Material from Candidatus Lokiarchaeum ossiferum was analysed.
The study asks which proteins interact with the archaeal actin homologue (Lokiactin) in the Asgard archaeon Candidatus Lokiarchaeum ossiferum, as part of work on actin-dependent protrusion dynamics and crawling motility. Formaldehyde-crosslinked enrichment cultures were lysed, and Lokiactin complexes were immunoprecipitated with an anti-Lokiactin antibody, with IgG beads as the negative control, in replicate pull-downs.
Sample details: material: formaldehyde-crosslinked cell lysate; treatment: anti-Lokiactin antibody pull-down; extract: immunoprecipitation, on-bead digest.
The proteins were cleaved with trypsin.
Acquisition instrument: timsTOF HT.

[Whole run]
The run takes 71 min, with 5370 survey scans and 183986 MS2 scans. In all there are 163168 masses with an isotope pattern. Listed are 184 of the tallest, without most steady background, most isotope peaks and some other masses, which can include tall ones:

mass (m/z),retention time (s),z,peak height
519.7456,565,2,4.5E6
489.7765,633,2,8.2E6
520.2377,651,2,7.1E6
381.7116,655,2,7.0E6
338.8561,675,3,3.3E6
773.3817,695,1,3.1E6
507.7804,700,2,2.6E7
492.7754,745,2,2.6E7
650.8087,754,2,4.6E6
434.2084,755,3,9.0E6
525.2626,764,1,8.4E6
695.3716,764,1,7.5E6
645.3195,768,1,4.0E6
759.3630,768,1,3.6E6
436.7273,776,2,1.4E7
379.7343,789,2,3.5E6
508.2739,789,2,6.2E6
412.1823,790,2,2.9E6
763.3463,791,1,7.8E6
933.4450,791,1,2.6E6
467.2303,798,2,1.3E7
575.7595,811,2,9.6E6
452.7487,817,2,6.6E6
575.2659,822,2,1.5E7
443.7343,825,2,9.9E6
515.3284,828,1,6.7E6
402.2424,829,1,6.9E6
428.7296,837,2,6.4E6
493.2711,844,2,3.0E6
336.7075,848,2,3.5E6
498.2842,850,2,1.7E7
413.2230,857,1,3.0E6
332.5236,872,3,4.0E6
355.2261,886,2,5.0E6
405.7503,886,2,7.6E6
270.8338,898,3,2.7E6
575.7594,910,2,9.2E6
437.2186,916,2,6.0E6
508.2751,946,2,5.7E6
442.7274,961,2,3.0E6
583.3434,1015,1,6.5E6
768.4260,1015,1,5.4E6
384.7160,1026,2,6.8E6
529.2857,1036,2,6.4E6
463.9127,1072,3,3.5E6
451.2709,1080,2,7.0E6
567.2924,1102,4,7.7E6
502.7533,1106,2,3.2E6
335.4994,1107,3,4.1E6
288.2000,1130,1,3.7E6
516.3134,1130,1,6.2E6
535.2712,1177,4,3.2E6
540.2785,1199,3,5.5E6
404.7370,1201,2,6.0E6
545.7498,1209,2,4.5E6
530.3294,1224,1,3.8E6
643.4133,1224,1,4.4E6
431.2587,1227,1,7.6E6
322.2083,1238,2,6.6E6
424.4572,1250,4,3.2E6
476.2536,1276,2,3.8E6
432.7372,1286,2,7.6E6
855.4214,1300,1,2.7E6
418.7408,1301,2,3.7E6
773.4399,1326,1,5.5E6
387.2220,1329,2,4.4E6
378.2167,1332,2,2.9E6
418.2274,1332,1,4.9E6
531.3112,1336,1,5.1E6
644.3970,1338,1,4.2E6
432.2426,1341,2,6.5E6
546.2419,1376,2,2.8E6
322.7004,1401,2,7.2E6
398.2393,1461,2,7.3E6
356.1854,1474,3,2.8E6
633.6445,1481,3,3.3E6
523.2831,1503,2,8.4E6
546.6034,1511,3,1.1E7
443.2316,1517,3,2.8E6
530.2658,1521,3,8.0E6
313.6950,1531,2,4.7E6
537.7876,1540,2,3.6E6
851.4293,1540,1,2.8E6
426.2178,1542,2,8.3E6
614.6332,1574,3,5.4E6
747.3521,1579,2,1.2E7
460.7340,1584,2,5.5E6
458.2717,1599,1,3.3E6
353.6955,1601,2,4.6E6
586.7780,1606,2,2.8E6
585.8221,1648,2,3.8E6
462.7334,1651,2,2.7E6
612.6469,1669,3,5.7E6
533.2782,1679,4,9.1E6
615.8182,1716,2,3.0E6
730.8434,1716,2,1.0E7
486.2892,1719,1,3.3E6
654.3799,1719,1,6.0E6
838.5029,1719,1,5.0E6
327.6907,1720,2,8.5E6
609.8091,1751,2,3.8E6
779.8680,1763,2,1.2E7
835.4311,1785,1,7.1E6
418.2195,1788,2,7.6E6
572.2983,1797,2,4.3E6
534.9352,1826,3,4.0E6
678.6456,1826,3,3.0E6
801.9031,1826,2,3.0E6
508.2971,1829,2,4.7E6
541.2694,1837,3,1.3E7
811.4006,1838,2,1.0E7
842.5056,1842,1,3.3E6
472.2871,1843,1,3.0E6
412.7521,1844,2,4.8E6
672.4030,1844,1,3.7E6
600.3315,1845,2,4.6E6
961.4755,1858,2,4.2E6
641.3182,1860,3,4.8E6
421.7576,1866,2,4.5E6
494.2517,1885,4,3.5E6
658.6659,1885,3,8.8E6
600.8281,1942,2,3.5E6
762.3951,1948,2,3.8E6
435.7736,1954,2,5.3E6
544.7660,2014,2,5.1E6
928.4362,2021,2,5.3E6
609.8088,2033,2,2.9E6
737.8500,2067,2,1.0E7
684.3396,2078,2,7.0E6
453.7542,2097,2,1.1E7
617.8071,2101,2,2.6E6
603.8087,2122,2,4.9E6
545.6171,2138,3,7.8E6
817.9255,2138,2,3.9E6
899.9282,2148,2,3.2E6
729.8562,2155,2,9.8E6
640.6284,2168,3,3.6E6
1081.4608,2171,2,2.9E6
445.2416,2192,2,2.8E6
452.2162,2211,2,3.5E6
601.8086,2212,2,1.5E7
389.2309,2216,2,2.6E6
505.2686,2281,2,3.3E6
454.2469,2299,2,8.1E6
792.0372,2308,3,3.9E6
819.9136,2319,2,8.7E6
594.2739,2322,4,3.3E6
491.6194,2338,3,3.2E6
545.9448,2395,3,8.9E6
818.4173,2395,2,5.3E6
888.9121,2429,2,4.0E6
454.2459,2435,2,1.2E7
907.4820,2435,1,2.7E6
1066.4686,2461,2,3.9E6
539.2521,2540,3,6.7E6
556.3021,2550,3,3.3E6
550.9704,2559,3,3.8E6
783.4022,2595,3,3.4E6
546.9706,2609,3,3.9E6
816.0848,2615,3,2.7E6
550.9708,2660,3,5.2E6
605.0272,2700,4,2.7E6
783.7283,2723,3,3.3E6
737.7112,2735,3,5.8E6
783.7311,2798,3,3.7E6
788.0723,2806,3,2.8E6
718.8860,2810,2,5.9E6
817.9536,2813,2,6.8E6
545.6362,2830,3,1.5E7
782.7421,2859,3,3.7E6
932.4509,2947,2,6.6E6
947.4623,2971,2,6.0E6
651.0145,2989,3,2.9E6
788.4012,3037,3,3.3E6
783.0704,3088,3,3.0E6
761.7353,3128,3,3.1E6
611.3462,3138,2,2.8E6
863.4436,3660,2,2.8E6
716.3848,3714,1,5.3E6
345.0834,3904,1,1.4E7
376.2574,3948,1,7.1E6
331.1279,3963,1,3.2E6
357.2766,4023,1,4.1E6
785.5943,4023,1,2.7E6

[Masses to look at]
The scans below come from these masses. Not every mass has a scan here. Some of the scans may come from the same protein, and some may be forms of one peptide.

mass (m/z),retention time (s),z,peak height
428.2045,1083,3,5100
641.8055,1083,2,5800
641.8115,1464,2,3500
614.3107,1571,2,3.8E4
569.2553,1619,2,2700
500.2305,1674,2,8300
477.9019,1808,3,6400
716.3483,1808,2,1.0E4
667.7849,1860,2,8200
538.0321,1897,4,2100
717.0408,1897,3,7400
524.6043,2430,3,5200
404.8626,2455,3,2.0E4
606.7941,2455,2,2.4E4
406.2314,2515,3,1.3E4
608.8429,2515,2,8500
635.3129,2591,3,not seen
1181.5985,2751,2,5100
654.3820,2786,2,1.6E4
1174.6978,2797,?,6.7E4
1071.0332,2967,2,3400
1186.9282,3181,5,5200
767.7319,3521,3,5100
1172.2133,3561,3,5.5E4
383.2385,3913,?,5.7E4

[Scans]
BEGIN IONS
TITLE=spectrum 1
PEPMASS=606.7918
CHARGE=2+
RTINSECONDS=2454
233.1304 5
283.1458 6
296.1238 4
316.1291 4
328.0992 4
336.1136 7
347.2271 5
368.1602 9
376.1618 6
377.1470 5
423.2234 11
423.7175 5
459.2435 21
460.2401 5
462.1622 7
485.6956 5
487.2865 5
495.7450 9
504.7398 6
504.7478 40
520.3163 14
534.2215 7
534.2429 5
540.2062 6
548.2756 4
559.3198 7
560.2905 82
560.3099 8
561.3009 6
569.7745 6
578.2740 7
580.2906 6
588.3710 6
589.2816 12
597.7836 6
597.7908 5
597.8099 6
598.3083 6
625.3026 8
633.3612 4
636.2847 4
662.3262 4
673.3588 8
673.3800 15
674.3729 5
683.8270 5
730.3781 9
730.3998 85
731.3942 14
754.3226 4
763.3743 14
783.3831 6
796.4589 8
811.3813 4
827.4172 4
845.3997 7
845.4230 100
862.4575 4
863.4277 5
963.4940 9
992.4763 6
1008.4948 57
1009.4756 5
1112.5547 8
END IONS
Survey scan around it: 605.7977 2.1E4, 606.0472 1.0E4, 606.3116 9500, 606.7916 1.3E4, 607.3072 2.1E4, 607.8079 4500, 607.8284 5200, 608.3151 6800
Leading candidate: GFYDGLTFHR - 99%
Source protein: peptidylprolyl isomerase (NEF87_002066, A0ABY6HTA6)
Fragment matches: b3 368.1602, y7²⁺ 423.2234, y3 459.2435, y8-H2O²⁺ 495.7450, y8²⁺ 504.7478, b5 540.2062, y4 560.2905, y9-NH3²⁺ 569.7745, y9²⁺ 578.2740, precursor-H2O²⁺ 597.7908, y5 673.3800, y6 730.3998, y7-H2O 827.4172, y7 845.4230, y8 1008.4948

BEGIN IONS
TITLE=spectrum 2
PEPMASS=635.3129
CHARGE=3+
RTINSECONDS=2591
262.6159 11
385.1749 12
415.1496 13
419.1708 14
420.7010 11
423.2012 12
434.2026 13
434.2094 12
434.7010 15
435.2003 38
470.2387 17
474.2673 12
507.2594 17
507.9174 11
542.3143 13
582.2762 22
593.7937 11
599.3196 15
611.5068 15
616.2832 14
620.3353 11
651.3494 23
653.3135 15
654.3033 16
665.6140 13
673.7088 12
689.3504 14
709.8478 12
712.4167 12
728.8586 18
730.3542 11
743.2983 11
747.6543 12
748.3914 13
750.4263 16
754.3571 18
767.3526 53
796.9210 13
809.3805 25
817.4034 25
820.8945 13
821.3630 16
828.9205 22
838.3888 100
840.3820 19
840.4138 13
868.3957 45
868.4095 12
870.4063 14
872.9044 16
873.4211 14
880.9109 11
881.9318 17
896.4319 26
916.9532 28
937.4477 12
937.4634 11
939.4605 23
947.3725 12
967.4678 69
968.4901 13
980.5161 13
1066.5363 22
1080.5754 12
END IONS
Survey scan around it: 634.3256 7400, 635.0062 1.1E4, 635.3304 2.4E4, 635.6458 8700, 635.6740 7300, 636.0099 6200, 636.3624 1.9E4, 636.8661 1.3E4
Leading candidate: AAELTHMNVVANAFQC(cam)K - 99%
Source protein: Acetyl-coenzyme A synthetase (NEF87_003461, A0ABY6HX68)
Fragment matches: b8²⁺ 434.7010, y3 435.2003, y4 582.2762, y5 653.3135, y12²⁺ 709.8478, b7 754.3571, y6 767.3526, y7-NH3 821.3630, y7 838.3888, b8 868.3957, b16-H2O²⁺ 870.4063, y15-NH3²⁺ 872.9044, y16²⁺ 916.9532, y8 937.4634, b9 967.4678, b10 1066.5363

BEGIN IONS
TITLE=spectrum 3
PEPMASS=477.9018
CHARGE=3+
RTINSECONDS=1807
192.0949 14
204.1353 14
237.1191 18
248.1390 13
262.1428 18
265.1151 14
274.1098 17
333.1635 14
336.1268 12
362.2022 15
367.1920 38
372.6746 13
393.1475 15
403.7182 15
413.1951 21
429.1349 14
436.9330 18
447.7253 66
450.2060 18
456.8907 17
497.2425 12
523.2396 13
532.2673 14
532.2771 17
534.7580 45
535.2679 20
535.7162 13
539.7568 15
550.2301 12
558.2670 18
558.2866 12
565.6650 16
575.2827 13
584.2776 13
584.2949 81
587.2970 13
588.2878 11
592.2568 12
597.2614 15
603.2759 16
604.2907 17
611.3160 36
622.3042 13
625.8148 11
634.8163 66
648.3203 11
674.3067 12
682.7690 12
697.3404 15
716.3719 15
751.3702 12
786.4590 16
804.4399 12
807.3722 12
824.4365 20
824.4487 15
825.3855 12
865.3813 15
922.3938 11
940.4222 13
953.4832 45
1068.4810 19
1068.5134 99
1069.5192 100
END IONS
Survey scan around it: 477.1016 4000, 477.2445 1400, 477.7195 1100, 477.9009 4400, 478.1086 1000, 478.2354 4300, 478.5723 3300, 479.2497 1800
Leading candidate: YTVDEGRPFYGK - 99%
Source protein: Acetyl-coenzyme A synthetase (NEF87_003461, A0ABY6HX68)
Fragment matches: y2 204.1353, a2 237.1191, b2 265.1151, y3 367.1920, y4-NH3 497.2425, y9²⁺ 534.7580, y10-H2O²⁺ 575.2827, y10²⁺ 584.2949, y5 611.3160, y11-H2O²⁺ 625.8148, y11²⁺ 634.8163, y7 824.4365, y8 953.4832, y9 1068.5134, y9 13C 1069.5192

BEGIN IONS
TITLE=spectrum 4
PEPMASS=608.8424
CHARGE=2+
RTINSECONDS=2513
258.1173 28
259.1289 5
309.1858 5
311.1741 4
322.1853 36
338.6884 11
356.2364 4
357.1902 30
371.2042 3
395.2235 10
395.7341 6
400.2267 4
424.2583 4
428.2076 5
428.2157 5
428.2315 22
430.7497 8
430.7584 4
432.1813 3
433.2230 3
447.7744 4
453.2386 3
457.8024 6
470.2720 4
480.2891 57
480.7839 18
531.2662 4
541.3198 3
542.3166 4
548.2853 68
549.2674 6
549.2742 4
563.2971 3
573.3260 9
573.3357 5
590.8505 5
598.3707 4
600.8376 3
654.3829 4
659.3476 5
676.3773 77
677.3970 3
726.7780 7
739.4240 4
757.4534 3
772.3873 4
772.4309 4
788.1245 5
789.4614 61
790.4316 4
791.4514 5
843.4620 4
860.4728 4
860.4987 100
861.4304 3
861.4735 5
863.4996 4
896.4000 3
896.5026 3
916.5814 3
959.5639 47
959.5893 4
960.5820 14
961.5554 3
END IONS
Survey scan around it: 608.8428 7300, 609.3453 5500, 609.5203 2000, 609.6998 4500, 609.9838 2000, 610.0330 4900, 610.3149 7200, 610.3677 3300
Leading candidate: AWVALKPEFR - 99%
Source protein: Acetyl-coenzyme A synthetase (NEF87_003461, A0ABY6HX68)
Fragment matches: y2 322.1853, y5²⁺ 338.6884, b3 357.1902, b4 428.2315, y7²⁺ 430.7497, y3-H2O 433.2230, y8²⁺ 480.2891, y4-NH3 531.2662, b5 541.3198, y4 548.2853, y9²⁺ 573.3260, y5-NH3 659.3476, y5 676.3773, y6-NH3 772.4309, y6 789.4614, y7-NH3 843.4620, y7 860.4987, y8 959.5639

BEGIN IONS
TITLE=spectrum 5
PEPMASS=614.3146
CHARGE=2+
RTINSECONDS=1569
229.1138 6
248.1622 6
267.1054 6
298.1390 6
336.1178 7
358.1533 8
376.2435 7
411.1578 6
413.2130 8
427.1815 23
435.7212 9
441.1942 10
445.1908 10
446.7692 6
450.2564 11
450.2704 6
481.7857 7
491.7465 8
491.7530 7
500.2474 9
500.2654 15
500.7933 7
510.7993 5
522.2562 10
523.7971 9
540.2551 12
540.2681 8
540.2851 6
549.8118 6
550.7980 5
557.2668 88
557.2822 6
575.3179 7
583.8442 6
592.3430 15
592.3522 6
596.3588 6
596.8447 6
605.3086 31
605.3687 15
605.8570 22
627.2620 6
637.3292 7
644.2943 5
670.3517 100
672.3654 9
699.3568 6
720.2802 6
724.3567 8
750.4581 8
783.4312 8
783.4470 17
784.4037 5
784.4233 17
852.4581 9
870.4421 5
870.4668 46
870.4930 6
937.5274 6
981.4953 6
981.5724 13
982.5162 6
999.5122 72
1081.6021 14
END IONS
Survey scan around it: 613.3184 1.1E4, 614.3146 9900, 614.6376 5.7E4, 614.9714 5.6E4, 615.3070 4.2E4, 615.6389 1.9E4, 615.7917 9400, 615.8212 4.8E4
Leading candidate: EVESLIGSHEK - 99%
Source protein: Acetyl-coenzyme A synthetase (NEF87_003461, A0ABY6HX68)
Fragment matches: b2 229.1138, y3 413.2130, b4-H2O 427.1815, b4 445.1908, y9-NH3²⁺ 491.7465, y4 500.2474, y9²⁺ 500.2654, b5-H2O 540.2681, y5 557.2668, precursor-H2O²⁺ 605.3086, y6 670.3517, y7 783.4312, y8-H2O 852.4581, y8 870.4668, y9-H2O 981.4953, y9 999.5122

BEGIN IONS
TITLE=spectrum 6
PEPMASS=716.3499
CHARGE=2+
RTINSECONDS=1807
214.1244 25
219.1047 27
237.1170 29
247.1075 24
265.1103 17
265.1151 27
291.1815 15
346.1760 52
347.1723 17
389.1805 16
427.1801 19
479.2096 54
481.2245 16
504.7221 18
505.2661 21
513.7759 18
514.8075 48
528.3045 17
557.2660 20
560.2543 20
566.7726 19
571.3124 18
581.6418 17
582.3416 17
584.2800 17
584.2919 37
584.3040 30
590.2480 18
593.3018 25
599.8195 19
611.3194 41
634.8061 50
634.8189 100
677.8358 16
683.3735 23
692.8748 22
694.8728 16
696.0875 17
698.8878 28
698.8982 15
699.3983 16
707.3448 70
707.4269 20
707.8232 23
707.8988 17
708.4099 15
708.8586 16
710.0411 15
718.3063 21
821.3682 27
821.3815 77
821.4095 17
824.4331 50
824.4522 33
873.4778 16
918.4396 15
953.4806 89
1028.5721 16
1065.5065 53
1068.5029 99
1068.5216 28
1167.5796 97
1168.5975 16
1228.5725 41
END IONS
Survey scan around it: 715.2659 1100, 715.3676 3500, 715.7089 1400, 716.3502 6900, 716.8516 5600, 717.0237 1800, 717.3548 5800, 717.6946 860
The same neutral mass as scan 3, at another charge and at about the same time. Recurring here: scan 3's b2, y5, y7, y8, y9, y10²⁺ and y11²⁺.
Leading candidate: YTVDEGRPFYGK - 99%
Source protein: Acetyl-coenzyme A synthetase (NEF87_003461, A0ABY6HX68)
Fragment matches: b2-H2O 247.1075, b2 265.1151, b3-H2O 346.1760, b4 479.2096, y10²⁺ 584.2919, b5-H2O 590.2480, y5 611.3194, y11²⁺ 634.8189, precursor-H2O²⁺ 707.3448, precursor-NH3²⁺ 707.8232, b7 821.3815, y7 824.4331, b8 918.4396, y8 953.4806, b9 1065.5065, y9 1068.5029, y10 1167.5796, b10 1228.5725

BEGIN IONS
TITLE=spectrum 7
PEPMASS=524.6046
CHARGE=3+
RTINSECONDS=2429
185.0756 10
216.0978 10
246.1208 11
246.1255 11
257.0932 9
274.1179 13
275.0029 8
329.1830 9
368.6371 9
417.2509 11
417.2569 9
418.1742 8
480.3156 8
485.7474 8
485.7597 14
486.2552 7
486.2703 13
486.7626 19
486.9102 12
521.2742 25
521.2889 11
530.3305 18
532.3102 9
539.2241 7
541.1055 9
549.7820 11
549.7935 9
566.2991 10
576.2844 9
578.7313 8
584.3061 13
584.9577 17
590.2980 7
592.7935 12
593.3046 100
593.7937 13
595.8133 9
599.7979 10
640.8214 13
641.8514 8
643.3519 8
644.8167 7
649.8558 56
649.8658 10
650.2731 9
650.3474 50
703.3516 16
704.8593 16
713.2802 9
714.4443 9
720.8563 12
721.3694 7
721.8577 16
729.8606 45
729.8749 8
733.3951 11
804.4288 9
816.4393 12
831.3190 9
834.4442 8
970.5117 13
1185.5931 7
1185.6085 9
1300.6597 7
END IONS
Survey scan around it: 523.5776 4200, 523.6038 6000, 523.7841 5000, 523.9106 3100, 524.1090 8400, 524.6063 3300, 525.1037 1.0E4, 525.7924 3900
Leading candidate: LC(cam)ISGAGPLHEYVR - 99%
Source protein: Acetyl-coenzyme A synthetase (NEF87_003461, A0ABY6HX68)
Fragment matches: int. SGA 216.0978, a2 246.1255, b2 274.1179, int. ISGA 329.1830, int. C(cam)ISG 418.1742, y8²⁺ 485.7597, y13³⁺ 486.9102, y9²⁺ 521.2742, y10²⁺ 549.7935, y4 566.2991, y11-H2O²⁺ 584.3061, y11²⁺ 593.3046, y12²⁺ 649.8558, y5 703.3516, y13-H2O²⁺ 720.8563, y13²⁺ 729.8606, y6 816.4393, y8 970.5117, y11 1185.6085

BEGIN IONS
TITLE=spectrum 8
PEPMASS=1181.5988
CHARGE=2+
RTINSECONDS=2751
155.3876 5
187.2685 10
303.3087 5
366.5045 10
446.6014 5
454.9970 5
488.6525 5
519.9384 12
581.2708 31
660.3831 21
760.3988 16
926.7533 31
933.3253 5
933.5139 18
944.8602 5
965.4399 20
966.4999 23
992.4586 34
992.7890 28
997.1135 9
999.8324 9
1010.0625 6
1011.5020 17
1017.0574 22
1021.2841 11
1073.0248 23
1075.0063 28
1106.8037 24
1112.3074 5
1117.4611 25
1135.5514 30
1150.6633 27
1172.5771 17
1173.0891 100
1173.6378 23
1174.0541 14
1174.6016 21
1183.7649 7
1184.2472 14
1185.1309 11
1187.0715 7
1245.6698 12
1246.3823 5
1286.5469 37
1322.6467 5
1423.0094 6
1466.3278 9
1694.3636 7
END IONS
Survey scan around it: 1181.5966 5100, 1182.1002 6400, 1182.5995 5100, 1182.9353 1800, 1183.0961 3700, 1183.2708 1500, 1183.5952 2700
Leading candidate: unidentified

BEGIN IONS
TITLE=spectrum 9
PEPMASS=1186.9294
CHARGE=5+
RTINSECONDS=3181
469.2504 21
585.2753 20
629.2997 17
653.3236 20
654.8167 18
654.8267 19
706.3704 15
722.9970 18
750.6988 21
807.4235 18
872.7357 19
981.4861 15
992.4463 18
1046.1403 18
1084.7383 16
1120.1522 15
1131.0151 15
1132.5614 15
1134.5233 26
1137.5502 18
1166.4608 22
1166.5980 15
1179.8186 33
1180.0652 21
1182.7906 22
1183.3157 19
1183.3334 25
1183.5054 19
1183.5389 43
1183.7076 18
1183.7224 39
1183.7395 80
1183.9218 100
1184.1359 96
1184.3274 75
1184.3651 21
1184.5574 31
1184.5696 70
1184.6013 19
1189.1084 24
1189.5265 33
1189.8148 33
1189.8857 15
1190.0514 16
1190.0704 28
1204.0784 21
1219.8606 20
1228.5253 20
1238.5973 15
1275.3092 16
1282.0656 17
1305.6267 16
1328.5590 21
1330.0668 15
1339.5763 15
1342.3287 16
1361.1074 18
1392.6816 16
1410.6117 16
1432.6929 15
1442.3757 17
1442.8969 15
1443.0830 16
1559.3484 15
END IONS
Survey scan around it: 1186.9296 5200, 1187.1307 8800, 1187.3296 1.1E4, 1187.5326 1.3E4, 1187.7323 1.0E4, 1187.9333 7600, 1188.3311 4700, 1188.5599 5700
Leading candidate: no reliable match

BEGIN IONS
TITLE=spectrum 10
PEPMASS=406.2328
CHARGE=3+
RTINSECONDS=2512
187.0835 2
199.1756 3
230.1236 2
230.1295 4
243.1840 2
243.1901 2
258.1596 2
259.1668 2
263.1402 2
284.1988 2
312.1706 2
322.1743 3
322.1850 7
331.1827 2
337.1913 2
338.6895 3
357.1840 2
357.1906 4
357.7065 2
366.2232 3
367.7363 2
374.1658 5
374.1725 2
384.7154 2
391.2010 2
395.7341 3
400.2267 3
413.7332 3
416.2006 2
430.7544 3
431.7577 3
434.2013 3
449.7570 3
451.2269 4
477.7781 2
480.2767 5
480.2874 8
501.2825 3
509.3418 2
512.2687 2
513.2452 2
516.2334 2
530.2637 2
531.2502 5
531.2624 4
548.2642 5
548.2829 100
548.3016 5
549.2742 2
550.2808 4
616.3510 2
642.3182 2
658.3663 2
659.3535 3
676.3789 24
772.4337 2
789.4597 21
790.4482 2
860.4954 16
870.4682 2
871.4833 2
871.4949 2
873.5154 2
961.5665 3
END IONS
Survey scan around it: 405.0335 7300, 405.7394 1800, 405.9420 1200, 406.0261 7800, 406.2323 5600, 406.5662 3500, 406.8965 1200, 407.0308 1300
The same neutral mass as scan 4, in a different charge state and at about the same time. Shared peaks include that scan's y2, y4, y5, y5²⁺, y6, y7, y7²⁺ and y8²⁺.
Leading candidate: AWVALKPEFR - 99%
Source protein: Acetyl-coenzyme A synthetase (NEF87_003461, A0ABY6HX68)
Fragment matches: a2 230.1295, y2 322.1850, y5²⁺ 338.6895, b3 357.1906, int. PEF 374.1725, precursor-H2O³⁺ 400.2267, y7²⁺ 430.7544, y3-NH3 434.2013, y3 451.2269, y8²⁺ 480.2874, y4-H2O 530.2637, y4-NH3 531.2502, y4 548.2829, y5-H2O 658.3663, y5-NH3 659.3535, y5 676.3789, y6-NH3 772.4337, y6 789.4597, y7 860.4954

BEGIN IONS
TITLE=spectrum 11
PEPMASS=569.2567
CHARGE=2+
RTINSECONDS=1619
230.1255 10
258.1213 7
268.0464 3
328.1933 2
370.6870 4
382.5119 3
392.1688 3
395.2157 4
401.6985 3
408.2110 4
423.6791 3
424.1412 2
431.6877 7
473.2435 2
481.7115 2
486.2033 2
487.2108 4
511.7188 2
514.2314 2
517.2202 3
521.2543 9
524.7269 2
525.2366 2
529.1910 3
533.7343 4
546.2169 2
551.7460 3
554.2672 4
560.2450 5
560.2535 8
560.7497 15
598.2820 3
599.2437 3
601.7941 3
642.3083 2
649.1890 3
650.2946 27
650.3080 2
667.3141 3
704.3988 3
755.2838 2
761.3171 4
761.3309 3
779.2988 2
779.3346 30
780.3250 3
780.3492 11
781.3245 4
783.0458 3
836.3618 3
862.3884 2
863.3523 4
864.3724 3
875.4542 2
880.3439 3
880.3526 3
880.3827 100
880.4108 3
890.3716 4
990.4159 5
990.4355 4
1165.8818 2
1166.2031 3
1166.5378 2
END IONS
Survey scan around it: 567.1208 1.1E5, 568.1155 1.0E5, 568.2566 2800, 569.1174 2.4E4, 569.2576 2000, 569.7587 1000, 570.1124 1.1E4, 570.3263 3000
Leading candidate: AWTEENMTR - 99%
Source protein: Acetyl-coenzyme A synthetase (NEF87_003461, A0ABY6HX68)
Fragment matches: a2 230.1255, b2 258.1213, y7-H2O²⁺ 431.6877, y4 521.2543, y8-H2O²⁺ 524.7269, y8²⁺ 533.7343, int. WTEE 546.2169, precursor-H2O²⁺ 560.2450, b5-H2O 599.2437, y5 650.2946, y6-H2O 761.3309, y6 779.3346, y7-NH3 863.3523, y7 880.3827

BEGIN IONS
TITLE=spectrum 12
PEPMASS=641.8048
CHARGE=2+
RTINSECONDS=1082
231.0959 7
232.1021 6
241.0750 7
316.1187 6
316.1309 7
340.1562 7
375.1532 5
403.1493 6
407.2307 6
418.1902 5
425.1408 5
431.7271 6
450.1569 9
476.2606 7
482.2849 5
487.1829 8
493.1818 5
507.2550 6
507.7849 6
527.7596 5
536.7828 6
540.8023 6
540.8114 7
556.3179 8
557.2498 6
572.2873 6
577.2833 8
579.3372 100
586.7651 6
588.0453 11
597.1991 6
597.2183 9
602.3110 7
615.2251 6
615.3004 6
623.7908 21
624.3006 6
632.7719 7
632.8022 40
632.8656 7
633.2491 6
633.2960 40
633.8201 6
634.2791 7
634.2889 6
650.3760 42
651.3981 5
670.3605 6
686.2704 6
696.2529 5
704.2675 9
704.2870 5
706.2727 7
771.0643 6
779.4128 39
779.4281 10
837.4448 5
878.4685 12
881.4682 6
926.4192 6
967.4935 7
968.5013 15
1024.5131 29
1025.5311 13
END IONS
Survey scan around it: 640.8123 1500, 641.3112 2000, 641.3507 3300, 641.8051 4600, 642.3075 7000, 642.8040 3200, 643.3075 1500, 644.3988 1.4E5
Leading candidate: EEGSTEAPLGHR - 99%
Source protein: Acetyl-coenzyme A synthetase (NEF87_003461, A0ABY6HX68)
Fragment matches: a2 231.0959, b3 316.1187, a4 375.1532, b4 403.1493, y8-H2O²⁺ 431.7271, y4 482.2849, y11²⁺ 577.2833, y5 579.3372, b6-H2O 615.2251, precursor-H2O²⁺ 632.8022, precursor-NH3²⁺ 633.2960, y6 650.3760, b7-H2O 686.2704, b7 704.2675, y7 779.4128, y9 967.4935, y10 1024.5131

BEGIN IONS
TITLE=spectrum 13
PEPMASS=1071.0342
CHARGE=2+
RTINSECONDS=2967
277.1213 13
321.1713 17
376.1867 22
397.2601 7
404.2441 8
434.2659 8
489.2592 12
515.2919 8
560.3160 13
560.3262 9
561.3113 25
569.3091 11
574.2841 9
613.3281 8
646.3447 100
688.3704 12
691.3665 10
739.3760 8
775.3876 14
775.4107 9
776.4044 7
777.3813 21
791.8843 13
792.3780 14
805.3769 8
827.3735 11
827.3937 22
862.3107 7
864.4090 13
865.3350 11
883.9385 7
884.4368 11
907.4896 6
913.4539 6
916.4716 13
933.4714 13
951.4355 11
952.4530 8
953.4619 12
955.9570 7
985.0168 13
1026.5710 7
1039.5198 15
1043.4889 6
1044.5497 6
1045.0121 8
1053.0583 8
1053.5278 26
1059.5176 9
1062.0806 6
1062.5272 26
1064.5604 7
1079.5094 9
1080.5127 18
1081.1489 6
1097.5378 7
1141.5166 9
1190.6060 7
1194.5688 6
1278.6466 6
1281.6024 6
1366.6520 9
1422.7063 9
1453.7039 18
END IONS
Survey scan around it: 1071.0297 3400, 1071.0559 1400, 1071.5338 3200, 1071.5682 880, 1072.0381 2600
Leading candidate: FEVLAQSSSLQSSMPDLSSK - 99%
Source protein: ABC3 transporter permease protein domain-containing protein (NEF87_000118, A0ABY6HKK8)
Fragment matches: b2 277.1213, y3 321.1713, b3 376.1867, y4 434.2659, b5 560.3160, y6 646.3447, b6 688.3704, b7 775.3876, y7 777.3813, y8 864.4090, y9 951.4355, b10-H2O 1044.5497, b10 1062.5272, y10 1079.5094, b11 1190.6060, y13 1366.6520, y14 1453.7039

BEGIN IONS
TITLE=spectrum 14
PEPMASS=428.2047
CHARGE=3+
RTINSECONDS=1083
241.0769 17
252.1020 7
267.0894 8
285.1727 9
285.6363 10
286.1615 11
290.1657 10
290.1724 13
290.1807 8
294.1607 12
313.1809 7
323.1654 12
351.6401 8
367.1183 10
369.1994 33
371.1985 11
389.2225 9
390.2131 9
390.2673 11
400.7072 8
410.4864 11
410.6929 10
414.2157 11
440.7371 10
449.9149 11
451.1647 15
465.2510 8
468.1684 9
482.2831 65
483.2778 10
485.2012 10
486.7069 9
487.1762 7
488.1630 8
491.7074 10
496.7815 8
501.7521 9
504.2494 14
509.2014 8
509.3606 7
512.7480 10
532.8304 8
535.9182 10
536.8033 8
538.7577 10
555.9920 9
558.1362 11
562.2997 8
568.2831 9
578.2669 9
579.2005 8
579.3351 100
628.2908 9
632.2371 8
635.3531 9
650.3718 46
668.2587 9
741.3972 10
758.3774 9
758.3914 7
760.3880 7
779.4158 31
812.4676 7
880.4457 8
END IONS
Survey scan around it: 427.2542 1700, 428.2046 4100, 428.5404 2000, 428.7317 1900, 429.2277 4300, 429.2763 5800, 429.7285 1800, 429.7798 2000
The same neutral mass as scan 12, in a different charge state and at about the same time. Shared peaks include scan 12's y4, y5, y6 and y7.
Leading candidate: EEGSTEAPLGHR - 99%
Source protein: Acetyl-coenzyme A synthetase (NEF87_003461, A0ABY6HX68)
Fragment matches: y5²⁺ 290.1724, y3 369.1994, y7²⁺ 390.2131, y8²⁺ 440.7371, y4-NH3 465.2510, y4 482.2831, y10-NH3²⁺ 504.2494, y11-H2O²⁺ 568.2831, y5 579.3351, y6 650.3718, y7 779.4158

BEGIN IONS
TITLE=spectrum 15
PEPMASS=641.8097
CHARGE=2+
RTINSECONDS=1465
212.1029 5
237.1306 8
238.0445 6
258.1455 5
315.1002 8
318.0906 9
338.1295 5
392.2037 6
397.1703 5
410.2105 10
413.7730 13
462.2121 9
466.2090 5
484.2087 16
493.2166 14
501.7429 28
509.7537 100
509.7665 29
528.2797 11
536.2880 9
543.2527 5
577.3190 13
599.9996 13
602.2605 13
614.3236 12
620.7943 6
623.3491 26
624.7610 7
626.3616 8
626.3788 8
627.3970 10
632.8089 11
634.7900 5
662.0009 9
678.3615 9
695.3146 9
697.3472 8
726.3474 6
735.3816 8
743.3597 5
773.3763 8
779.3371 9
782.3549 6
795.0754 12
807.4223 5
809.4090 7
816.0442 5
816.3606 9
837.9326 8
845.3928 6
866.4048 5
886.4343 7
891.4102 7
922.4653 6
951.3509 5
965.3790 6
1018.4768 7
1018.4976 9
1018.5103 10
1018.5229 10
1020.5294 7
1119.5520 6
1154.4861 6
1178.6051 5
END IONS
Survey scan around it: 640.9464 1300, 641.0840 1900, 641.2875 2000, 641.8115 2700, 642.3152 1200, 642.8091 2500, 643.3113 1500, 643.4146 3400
Leading candidate: YTPNETSITEK - 99%
Source protein: ABC3 transporter permease protein domain-containing protein (NEF87_000118, A0ABY6HKK8)
Fragment matches: y2-H2O 258.1455, y9²⁺ 509.7537, y5 577.3190, precursor-H2O²⁺ 632.8089, y6 678.3615, y7 807.4223, y9 1018.5103, y10 1119.5520

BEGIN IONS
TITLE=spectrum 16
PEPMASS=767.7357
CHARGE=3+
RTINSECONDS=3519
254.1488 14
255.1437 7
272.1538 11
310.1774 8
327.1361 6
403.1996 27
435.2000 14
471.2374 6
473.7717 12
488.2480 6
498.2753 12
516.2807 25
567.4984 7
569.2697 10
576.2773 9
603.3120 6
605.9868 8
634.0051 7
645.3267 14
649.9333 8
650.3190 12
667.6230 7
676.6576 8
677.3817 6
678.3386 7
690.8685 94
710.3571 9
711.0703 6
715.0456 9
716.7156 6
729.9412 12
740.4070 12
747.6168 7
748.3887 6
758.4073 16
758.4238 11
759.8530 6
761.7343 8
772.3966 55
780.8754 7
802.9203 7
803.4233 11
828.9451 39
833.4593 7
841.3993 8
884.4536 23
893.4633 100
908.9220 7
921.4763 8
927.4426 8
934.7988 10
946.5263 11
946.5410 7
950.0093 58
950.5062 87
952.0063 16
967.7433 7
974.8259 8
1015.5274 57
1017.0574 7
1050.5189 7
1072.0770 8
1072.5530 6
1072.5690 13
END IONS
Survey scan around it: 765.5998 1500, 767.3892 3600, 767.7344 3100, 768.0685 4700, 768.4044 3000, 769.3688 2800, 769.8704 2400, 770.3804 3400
Leading candidate: GTLMIELYPEHAPGTVANFLK - 90%
Source protein: peptidylprolyl isomerase (NEF87_002066, A0ABY6HTA6)
Fragment matches: b3-H2O 254.1488, b4 403.1996, int. PEHA 435.2000, y9²⁺ 473.7717, b5-H2O 498.2753, b5 516.2807, b6 645.3267, b12²⁺ 678.3386, y13²⁺ 690.8685, y19³⁺ 715.0456, b7-H2O 740.4070, b7 758.4073, precursor-H2O³⁺ 761.7343, y14²⁺ 772.3966, y15²⁺ 828.9451, y16-H2O²⁺ 884.4536, y16²⁺ 893.4633, b8 921.4763, y9 946.5410, y17²⁺ 950.0093, y17²⁺ 13C 950.5062, y18²⁺ 1015.5274, y19²⁺ 1072.0770

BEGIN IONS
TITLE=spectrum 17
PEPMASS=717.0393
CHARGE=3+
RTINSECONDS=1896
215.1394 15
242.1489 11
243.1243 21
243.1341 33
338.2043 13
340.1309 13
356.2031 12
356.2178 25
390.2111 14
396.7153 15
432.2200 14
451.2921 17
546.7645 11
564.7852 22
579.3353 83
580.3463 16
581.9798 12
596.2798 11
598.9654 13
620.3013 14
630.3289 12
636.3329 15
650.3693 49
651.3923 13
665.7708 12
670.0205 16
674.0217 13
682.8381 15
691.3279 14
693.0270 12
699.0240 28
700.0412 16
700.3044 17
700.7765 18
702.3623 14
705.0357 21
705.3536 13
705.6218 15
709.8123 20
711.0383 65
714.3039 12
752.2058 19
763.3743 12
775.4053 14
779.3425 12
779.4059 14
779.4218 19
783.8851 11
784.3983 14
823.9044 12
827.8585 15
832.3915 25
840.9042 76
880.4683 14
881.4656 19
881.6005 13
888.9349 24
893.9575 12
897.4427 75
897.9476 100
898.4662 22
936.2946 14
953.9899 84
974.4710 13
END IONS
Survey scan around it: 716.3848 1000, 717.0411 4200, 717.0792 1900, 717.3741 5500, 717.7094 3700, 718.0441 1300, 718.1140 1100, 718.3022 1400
Relative to scan 12, the neutral mass is about 866.50 Da heavier. The peaks in common include that scan's y5, y6 and y7.
Leading candidate: EILINQREEGSTEAPLGHR - 90%
Source protein: Acetyl-coenzyme A synthetase (NEF87_003461, A0ABY6HX68)
Fragment matches: a2 215.1394, b2 243.1341, b3-H2O 338.2043, b3 356.2178, y7²⁺ 390.2111, y8-NH3²⁺ 432.2200, b4-H2O 451.2921, y5 579.3353, y17³⁺ 636.3329, y6 650.3693, y18³⁺ 674.0217, precursor-H2O³⁺ 711.0383, y7 779.4218, y14²⁺ 783.8851, y15-NH3²⁺ 832.3915, y15²⁺ 840.9042, y8 880.4683, y16-NH3²⁺ 888.9349, y16²⁺ 897.4427, y16²⁺ 13C 897.9476, y17²⁺ 953.9899

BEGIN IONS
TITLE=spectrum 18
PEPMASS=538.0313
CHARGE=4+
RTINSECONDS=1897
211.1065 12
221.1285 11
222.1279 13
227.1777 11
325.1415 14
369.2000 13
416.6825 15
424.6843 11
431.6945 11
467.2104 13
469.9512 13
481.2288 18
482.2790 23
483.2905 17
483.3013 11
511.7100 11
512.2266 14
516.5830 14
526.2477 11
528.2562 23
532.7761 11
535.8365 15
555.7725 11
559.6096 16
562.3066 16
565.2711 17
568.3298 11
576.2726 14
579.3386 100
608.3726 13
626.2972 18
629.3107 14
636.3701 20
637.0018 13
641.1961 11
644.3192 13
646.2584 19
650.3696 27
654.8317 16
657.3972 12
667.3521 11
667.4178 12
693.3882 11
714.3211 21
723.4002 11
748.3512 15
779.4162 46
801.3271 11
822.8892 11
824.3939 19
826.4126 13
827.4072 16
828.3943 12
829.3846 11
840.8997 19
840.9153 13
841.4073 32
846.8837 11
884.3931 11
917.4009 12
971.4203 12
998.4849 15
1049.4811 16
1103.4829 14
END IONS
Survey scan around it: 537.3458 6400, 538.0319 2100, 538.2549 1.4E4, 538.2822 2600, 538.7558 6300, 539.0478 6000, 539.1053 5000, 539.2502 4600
The same neutral mass as scan 17, at another charge and at about the same time. The peaks in common include scan 17's y5, y6, y7 and y15²⁺.
Leading candidate: EILINQREEGSTEAPLGHR - 90%
Source protein: Acetyl-coenzyme A synthetase (NEF87_003461, A0ABY6HX68)
Fragment matches: y3 369.2000, y4 482.2790, y5-NH3 562.3066, y5 579.3386, y6 650.3696, b6-H2O 693.3882, y7 779.4162, y15²⁺ 840.8997, y15²⁺ 13C 841.4073

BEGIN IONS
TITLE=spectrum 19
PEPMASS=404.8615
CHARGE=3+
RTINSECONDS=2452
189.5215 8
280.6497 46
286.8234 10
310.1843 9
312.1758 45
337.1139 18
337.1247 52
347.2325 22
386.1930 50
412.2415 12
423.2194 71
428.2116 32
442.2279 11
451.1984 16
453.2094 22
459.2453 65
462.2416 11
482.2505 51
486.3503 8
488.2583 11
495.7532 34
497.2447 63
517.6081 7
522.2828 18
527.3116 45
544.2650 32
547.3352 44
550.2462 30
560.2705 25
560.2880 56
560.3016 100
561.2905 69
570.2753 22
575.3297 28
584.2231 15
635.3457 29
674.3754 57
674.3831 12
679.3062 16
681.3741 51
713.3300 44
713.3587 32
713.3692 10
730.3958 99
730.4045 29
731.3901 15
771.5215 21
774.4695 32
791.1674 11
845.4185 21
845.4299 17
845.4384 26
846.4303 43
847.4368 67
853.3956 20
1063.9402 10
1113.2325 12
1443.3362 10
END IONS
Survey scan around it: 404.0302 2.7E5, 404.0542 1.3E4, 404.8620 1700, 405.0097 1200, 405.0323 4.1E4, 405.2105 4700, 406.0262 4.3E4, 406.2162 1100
The same neutral mass as scan 1, in a different charge state and at about the same time. Recurring here: that scan's y3, y4, y6, y7 and y7²⁺.
Leading candidate: GFYDGLTFHR - 98%
Source protein: peptidylprolyl isomerase (NEF87_002066, A0ABY6HTA6)
Fragment matches: y4²⁺ 280.6497, y2 312.1758, y7²⁺ 423.2194, y3-NH3 442.2279, y3 459.2453, y4 560.2880, y6-NH3 713.3692, y6 730.3958, y7 845.4299

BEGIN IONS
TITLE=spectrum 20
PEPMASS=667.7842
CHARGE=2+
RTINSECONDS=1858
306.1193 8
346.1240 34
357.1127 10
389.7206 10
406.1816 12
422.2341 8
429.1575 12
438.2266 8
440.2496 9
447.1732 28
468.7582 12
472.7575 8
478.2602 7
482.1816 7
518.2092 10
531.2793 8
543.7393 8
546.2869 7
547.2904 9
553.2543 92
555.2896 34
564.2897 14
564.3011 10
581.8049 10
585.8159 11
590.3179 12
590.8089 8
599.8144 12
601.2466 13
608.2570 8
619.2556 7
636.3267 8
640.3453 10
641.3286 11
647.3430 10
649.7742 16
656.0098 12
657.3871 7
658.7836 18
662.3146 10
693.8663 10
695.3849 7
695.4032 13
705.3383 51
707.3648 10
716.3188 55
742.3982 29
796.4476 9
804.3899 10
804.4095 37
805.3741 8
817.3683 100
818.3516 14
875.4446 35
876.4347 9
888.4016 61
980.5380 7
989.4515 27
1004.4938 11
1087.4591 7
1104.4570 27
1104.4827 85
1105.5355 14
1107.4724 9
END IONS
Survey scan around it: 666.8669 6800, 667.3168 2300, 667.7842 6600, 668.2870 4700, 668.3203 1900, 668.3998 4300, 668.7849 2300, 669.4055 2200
Leading candidate: TEDTATYFC(cam)AR - 99%
Fragment matches: b3 346.1240, y3 406.1816, b4-H2O 429.1575, b4 447.1732, b5 518.2092, y9-H2O²⁺ 543.7393, y4 553.2543, b6-H2O 601.2466, y10-H2O²⁺ 608.2570, b6 619.2556, precursor-H2O²⁺ 658.7836, y5 716.3188, y6 817.3683, y7 888.4016, y8 989.4515, y9-NH3 1087.4591, y9 1104.4827

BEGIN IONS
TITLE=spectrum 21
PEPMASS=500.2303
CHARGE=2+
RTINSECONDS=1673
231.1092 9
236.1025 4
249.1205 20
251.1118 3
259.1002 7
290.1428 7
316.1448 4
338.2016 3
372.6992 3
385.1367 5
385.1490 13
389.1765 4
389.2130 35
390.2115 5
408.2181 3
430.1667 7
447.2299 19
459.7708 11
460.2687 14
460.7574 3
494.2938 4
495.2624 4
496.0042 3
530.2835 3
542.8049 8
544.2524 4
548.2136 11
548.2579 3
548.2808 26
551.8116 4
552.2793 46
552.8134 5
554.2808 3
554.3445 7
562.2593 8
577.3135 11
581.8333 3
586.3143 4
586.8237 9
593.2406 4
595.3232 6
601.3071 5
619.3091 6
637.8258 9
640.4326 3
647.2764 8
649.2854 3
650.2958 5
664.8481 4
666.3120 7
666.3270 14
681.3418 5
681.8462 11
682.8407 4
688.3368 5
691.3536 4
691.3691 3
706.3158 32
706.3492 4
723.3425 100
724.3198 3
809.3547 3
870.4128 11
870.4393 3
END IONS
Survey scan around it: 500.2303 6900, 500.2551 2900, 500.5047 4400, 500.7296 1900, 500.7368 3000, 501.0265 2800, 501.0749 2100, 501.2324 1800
Leading candidate: EFGNYVDR - 99%
Source protein: Acetyl-coenzyme A synthetase (NEF87_003461, A0ABY6HX68)
Fragment matches: a2 249.1205, y2 290.1428, y3 389.2130, b4-H2O 430.1667, y4 552.2793, b5-H2O 593.2406, y5-NH3 649.2854, y5 666.3270, y6-NH3 706.3158, y6 723.3425, y7 870.4128

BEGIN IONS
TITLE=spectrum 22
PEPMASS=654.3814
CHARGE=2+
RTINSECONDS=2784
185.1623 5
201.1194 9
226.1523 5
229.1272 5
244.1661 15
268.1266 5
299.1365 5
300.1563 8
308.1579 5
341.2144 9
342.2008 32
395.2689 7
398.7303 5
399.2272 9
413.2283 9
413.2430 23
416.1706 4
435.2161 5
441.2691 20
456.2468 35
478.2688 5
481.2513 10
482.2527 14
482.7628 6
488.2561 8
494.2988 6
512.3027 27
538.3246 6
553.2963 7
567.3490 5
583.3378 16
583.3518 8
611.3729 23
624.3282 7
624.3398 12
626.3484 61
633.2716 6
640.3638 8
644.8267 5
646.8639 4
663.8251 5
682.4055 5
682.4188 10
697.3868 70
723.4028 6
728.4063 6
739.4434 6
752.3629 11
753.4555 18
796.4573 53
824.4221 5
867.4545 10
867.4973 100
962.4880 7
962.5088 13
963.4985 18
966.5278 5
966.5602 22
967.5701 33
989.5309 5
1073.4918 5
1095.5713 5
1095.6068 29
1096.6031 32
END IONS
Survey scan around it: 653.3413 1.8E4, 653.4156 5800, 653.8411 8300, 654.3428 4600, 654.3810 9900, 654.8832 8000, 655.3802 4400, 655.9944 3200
Leading candidate: VLEVAVAGLPDPK - 99%
Source protein: Acetyl-coenzyme A synthetase (NEF87_003461, A0ABY6HX68)
Fragment matches: a2 185.1623, y2-H2O 226.1523, y2 244.1661, int. EVA 300.1563, b3 342.2008, y8²⁺ 398.7303, b4 441.2691, y4 456.2468, b5-H2O 494.2988, b5 512.3027, b6 611.3729, y6 626.3484, b7 682.4188, y7 697.3868, b8 739.4434, y8 796.4573, y9 867.4973, y10 966.5602, y11 1095.6068, y11 13C 1096.6031

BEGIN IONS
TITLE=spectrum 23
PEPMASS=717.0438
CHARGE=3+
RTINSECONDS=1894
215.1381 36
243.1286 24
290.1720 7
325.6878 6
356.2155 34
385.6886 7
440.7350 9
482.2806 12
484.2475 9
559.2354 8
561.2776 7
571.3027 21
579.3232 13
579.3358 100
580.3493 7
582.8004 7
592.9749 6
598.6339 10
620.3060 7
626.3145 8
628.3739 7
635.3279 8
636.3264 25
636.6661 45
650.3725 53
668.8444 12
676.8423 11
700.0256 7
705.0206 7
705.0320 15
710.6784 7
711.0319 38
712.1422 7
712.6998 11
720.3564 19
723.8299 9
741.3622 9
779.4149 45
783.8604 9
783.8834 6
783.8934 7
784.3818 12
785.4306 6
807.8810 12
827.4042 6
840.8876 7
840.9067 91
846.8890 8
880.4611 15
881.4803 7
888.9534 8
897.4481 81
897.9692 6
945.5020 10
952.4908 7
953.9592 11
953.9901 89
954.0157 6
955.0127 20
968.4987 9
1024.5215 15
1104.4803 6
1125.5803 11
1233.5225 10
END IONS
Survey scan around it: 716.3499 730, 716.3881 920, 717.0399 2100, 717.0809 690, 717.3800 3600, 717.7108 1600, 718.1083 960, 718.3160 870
Same neutral mass as scan 18, at another charge and at about the same time. The peaks in common include that scan's y4, y5, y6, y7 and y15²⁺.
Leading candidate: EILINQREEGSTEAPLGHR - 99%
Source protein: Acetyl-coenzyme A synthetase (NEF87_003461, A0ABY6HX68)
Fragment matches: a2 215.1381, y5²⁺ 290.1720, y6²⁺ 325.6878, b3 356.2155, y8²⁺ 440.7350, y4 482.2806, y9²⁺ 484.2475, y5 579.3358, b10-H2O²⁺ 582.8004, y16³⁺ 598.6339, b11-H2O²⁺ 626.3145, b11²⁺ 635.3279, y17³⁺ 636.3264, y17³⁺ 13C 636.6661, y6 650.3725, b12-H2O²⁺ 676.8423, precursor-H2O³⁺ 711.0319, b13-H2O²⁺ 741.3622, y7 779.4149, y14²⁺ 783.8834, y14²⁺ 13C 784.3818, y15²⁺ 840.9067, y8 880.4611, y16²⁺ 897.4481, y17²⁺ 953.9901, y10 1024.5215, b9 1125.5803

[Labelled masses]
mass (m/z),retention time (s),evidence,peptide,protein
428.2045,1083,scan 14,EEGSTEAPLGHR,Acetyl-coenzyme A synthetase (A0ABY6HX68)
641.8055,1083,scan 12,EEGSTEAPLGHR,Acetyl-coenzyme A synthetase (A0ABY6HX68)
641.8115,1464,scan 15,YTPNETSITEK,ABC3 transporter permease protein domain-containing protein (A0ABY6HKK8)
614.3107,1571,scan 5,EVESLIGSHEK,Acetyl-coenzyme A synthetase (A0ABY6HX68)
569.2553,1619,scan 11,AWTEENMTR,Acetyl-coenzyme A synthetase (A0ABY6HX68)
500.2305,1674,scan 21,EFGNYVDR,Acetyl-coenzyme A synthetase (A0ABY6HX68)
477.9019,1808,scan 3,YTVDEGRPFYGK,Acetyl-coenzyme A synthetase (A0ABY6HX68)
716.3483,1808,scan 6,YTVDEGRPFYGK,Acetyl-coenzyme A synthetase (A0ABY6HX68)
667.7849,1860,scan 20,TEDTATYFC(cam)AR,-
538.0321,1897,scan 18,EILINQREEGSTEAPLGHR,Acetyl-coenzyme A synthetase (A0ABY6HX68)
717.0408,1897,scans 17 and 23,EILINQREEGSTEAPLGHR,Acetyl-coenzyme A synthetase (A0ABY6HX68)
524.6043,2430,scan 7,LC(cam)ISGAGPLHEYVR,Acetyl-coenzyme A synthetase (A0ABY6HX68)
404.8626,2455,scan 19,GFYDGLTFHR,peptidylprolyl isomerase (A0ABY6HTA6)
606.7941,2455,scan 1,GFYDGLTFHR,peptidylprolyl isomerase (A0ABY6HTA6)
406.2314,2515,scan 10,AWVALKPEFR,Acetyl-coenzyme A synthetase (A0ABY6HX68)
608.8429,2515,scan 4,AWVALKPEFR,Acetyl-coenzyme A synthetase (A0ABY6HX68)
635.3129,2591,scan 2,AAELTHMNVVANAFQC(cam)K,Acetyl-coenzyme A synthetase (A0ABY6HX68)
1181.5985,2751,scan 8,unknown,-
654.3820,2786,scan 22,VLEVAVAGLPDPK,Acetyl-coenzyme A synthetase (A0ABY6HX68)
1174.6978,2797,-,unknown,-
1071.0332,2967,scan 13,FEVLAQSSSLQSSMPDLSSK,ABC3 transporter permease protein domain-containing protein (A0ABY6HKK8)
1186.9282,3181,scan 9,unknown,-
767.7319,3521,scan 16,GTLMIELYPEHAPGTVANFLK,peptidylprolyl isomerase (A0ABY6HTA6)
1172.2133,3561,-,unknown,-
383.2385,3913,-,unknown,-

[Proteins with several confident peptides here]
- Scans 1, 16 and 19: 2 peptides of peptidylprolyl isomerase (NEF87_002066, A0ABY6HTA6). These scans cover residues 13-33 and 38-47 of its 146 residues.
- Scans 2, 3, 4, 5, 6, 7, 10, 11, 12, 14, 17, 18, 21, 22 and 23: 10 peptides of Acetyl-coenzyme A synthetase (NEF87_003461, A0ABY6HX68). These scans cover residues 5-16, 62-69, 231-266, 351-364, 502-525, 532-541 and 551-559 of its 596 residues.
- Scans 13 and 15: 2 peptides of ABC3 transporter permease protein domain-containing protein (NEF87_000118, A0ABY6HKK8). These scans cover residues 536-546 and 784-803 of its 1103 residues.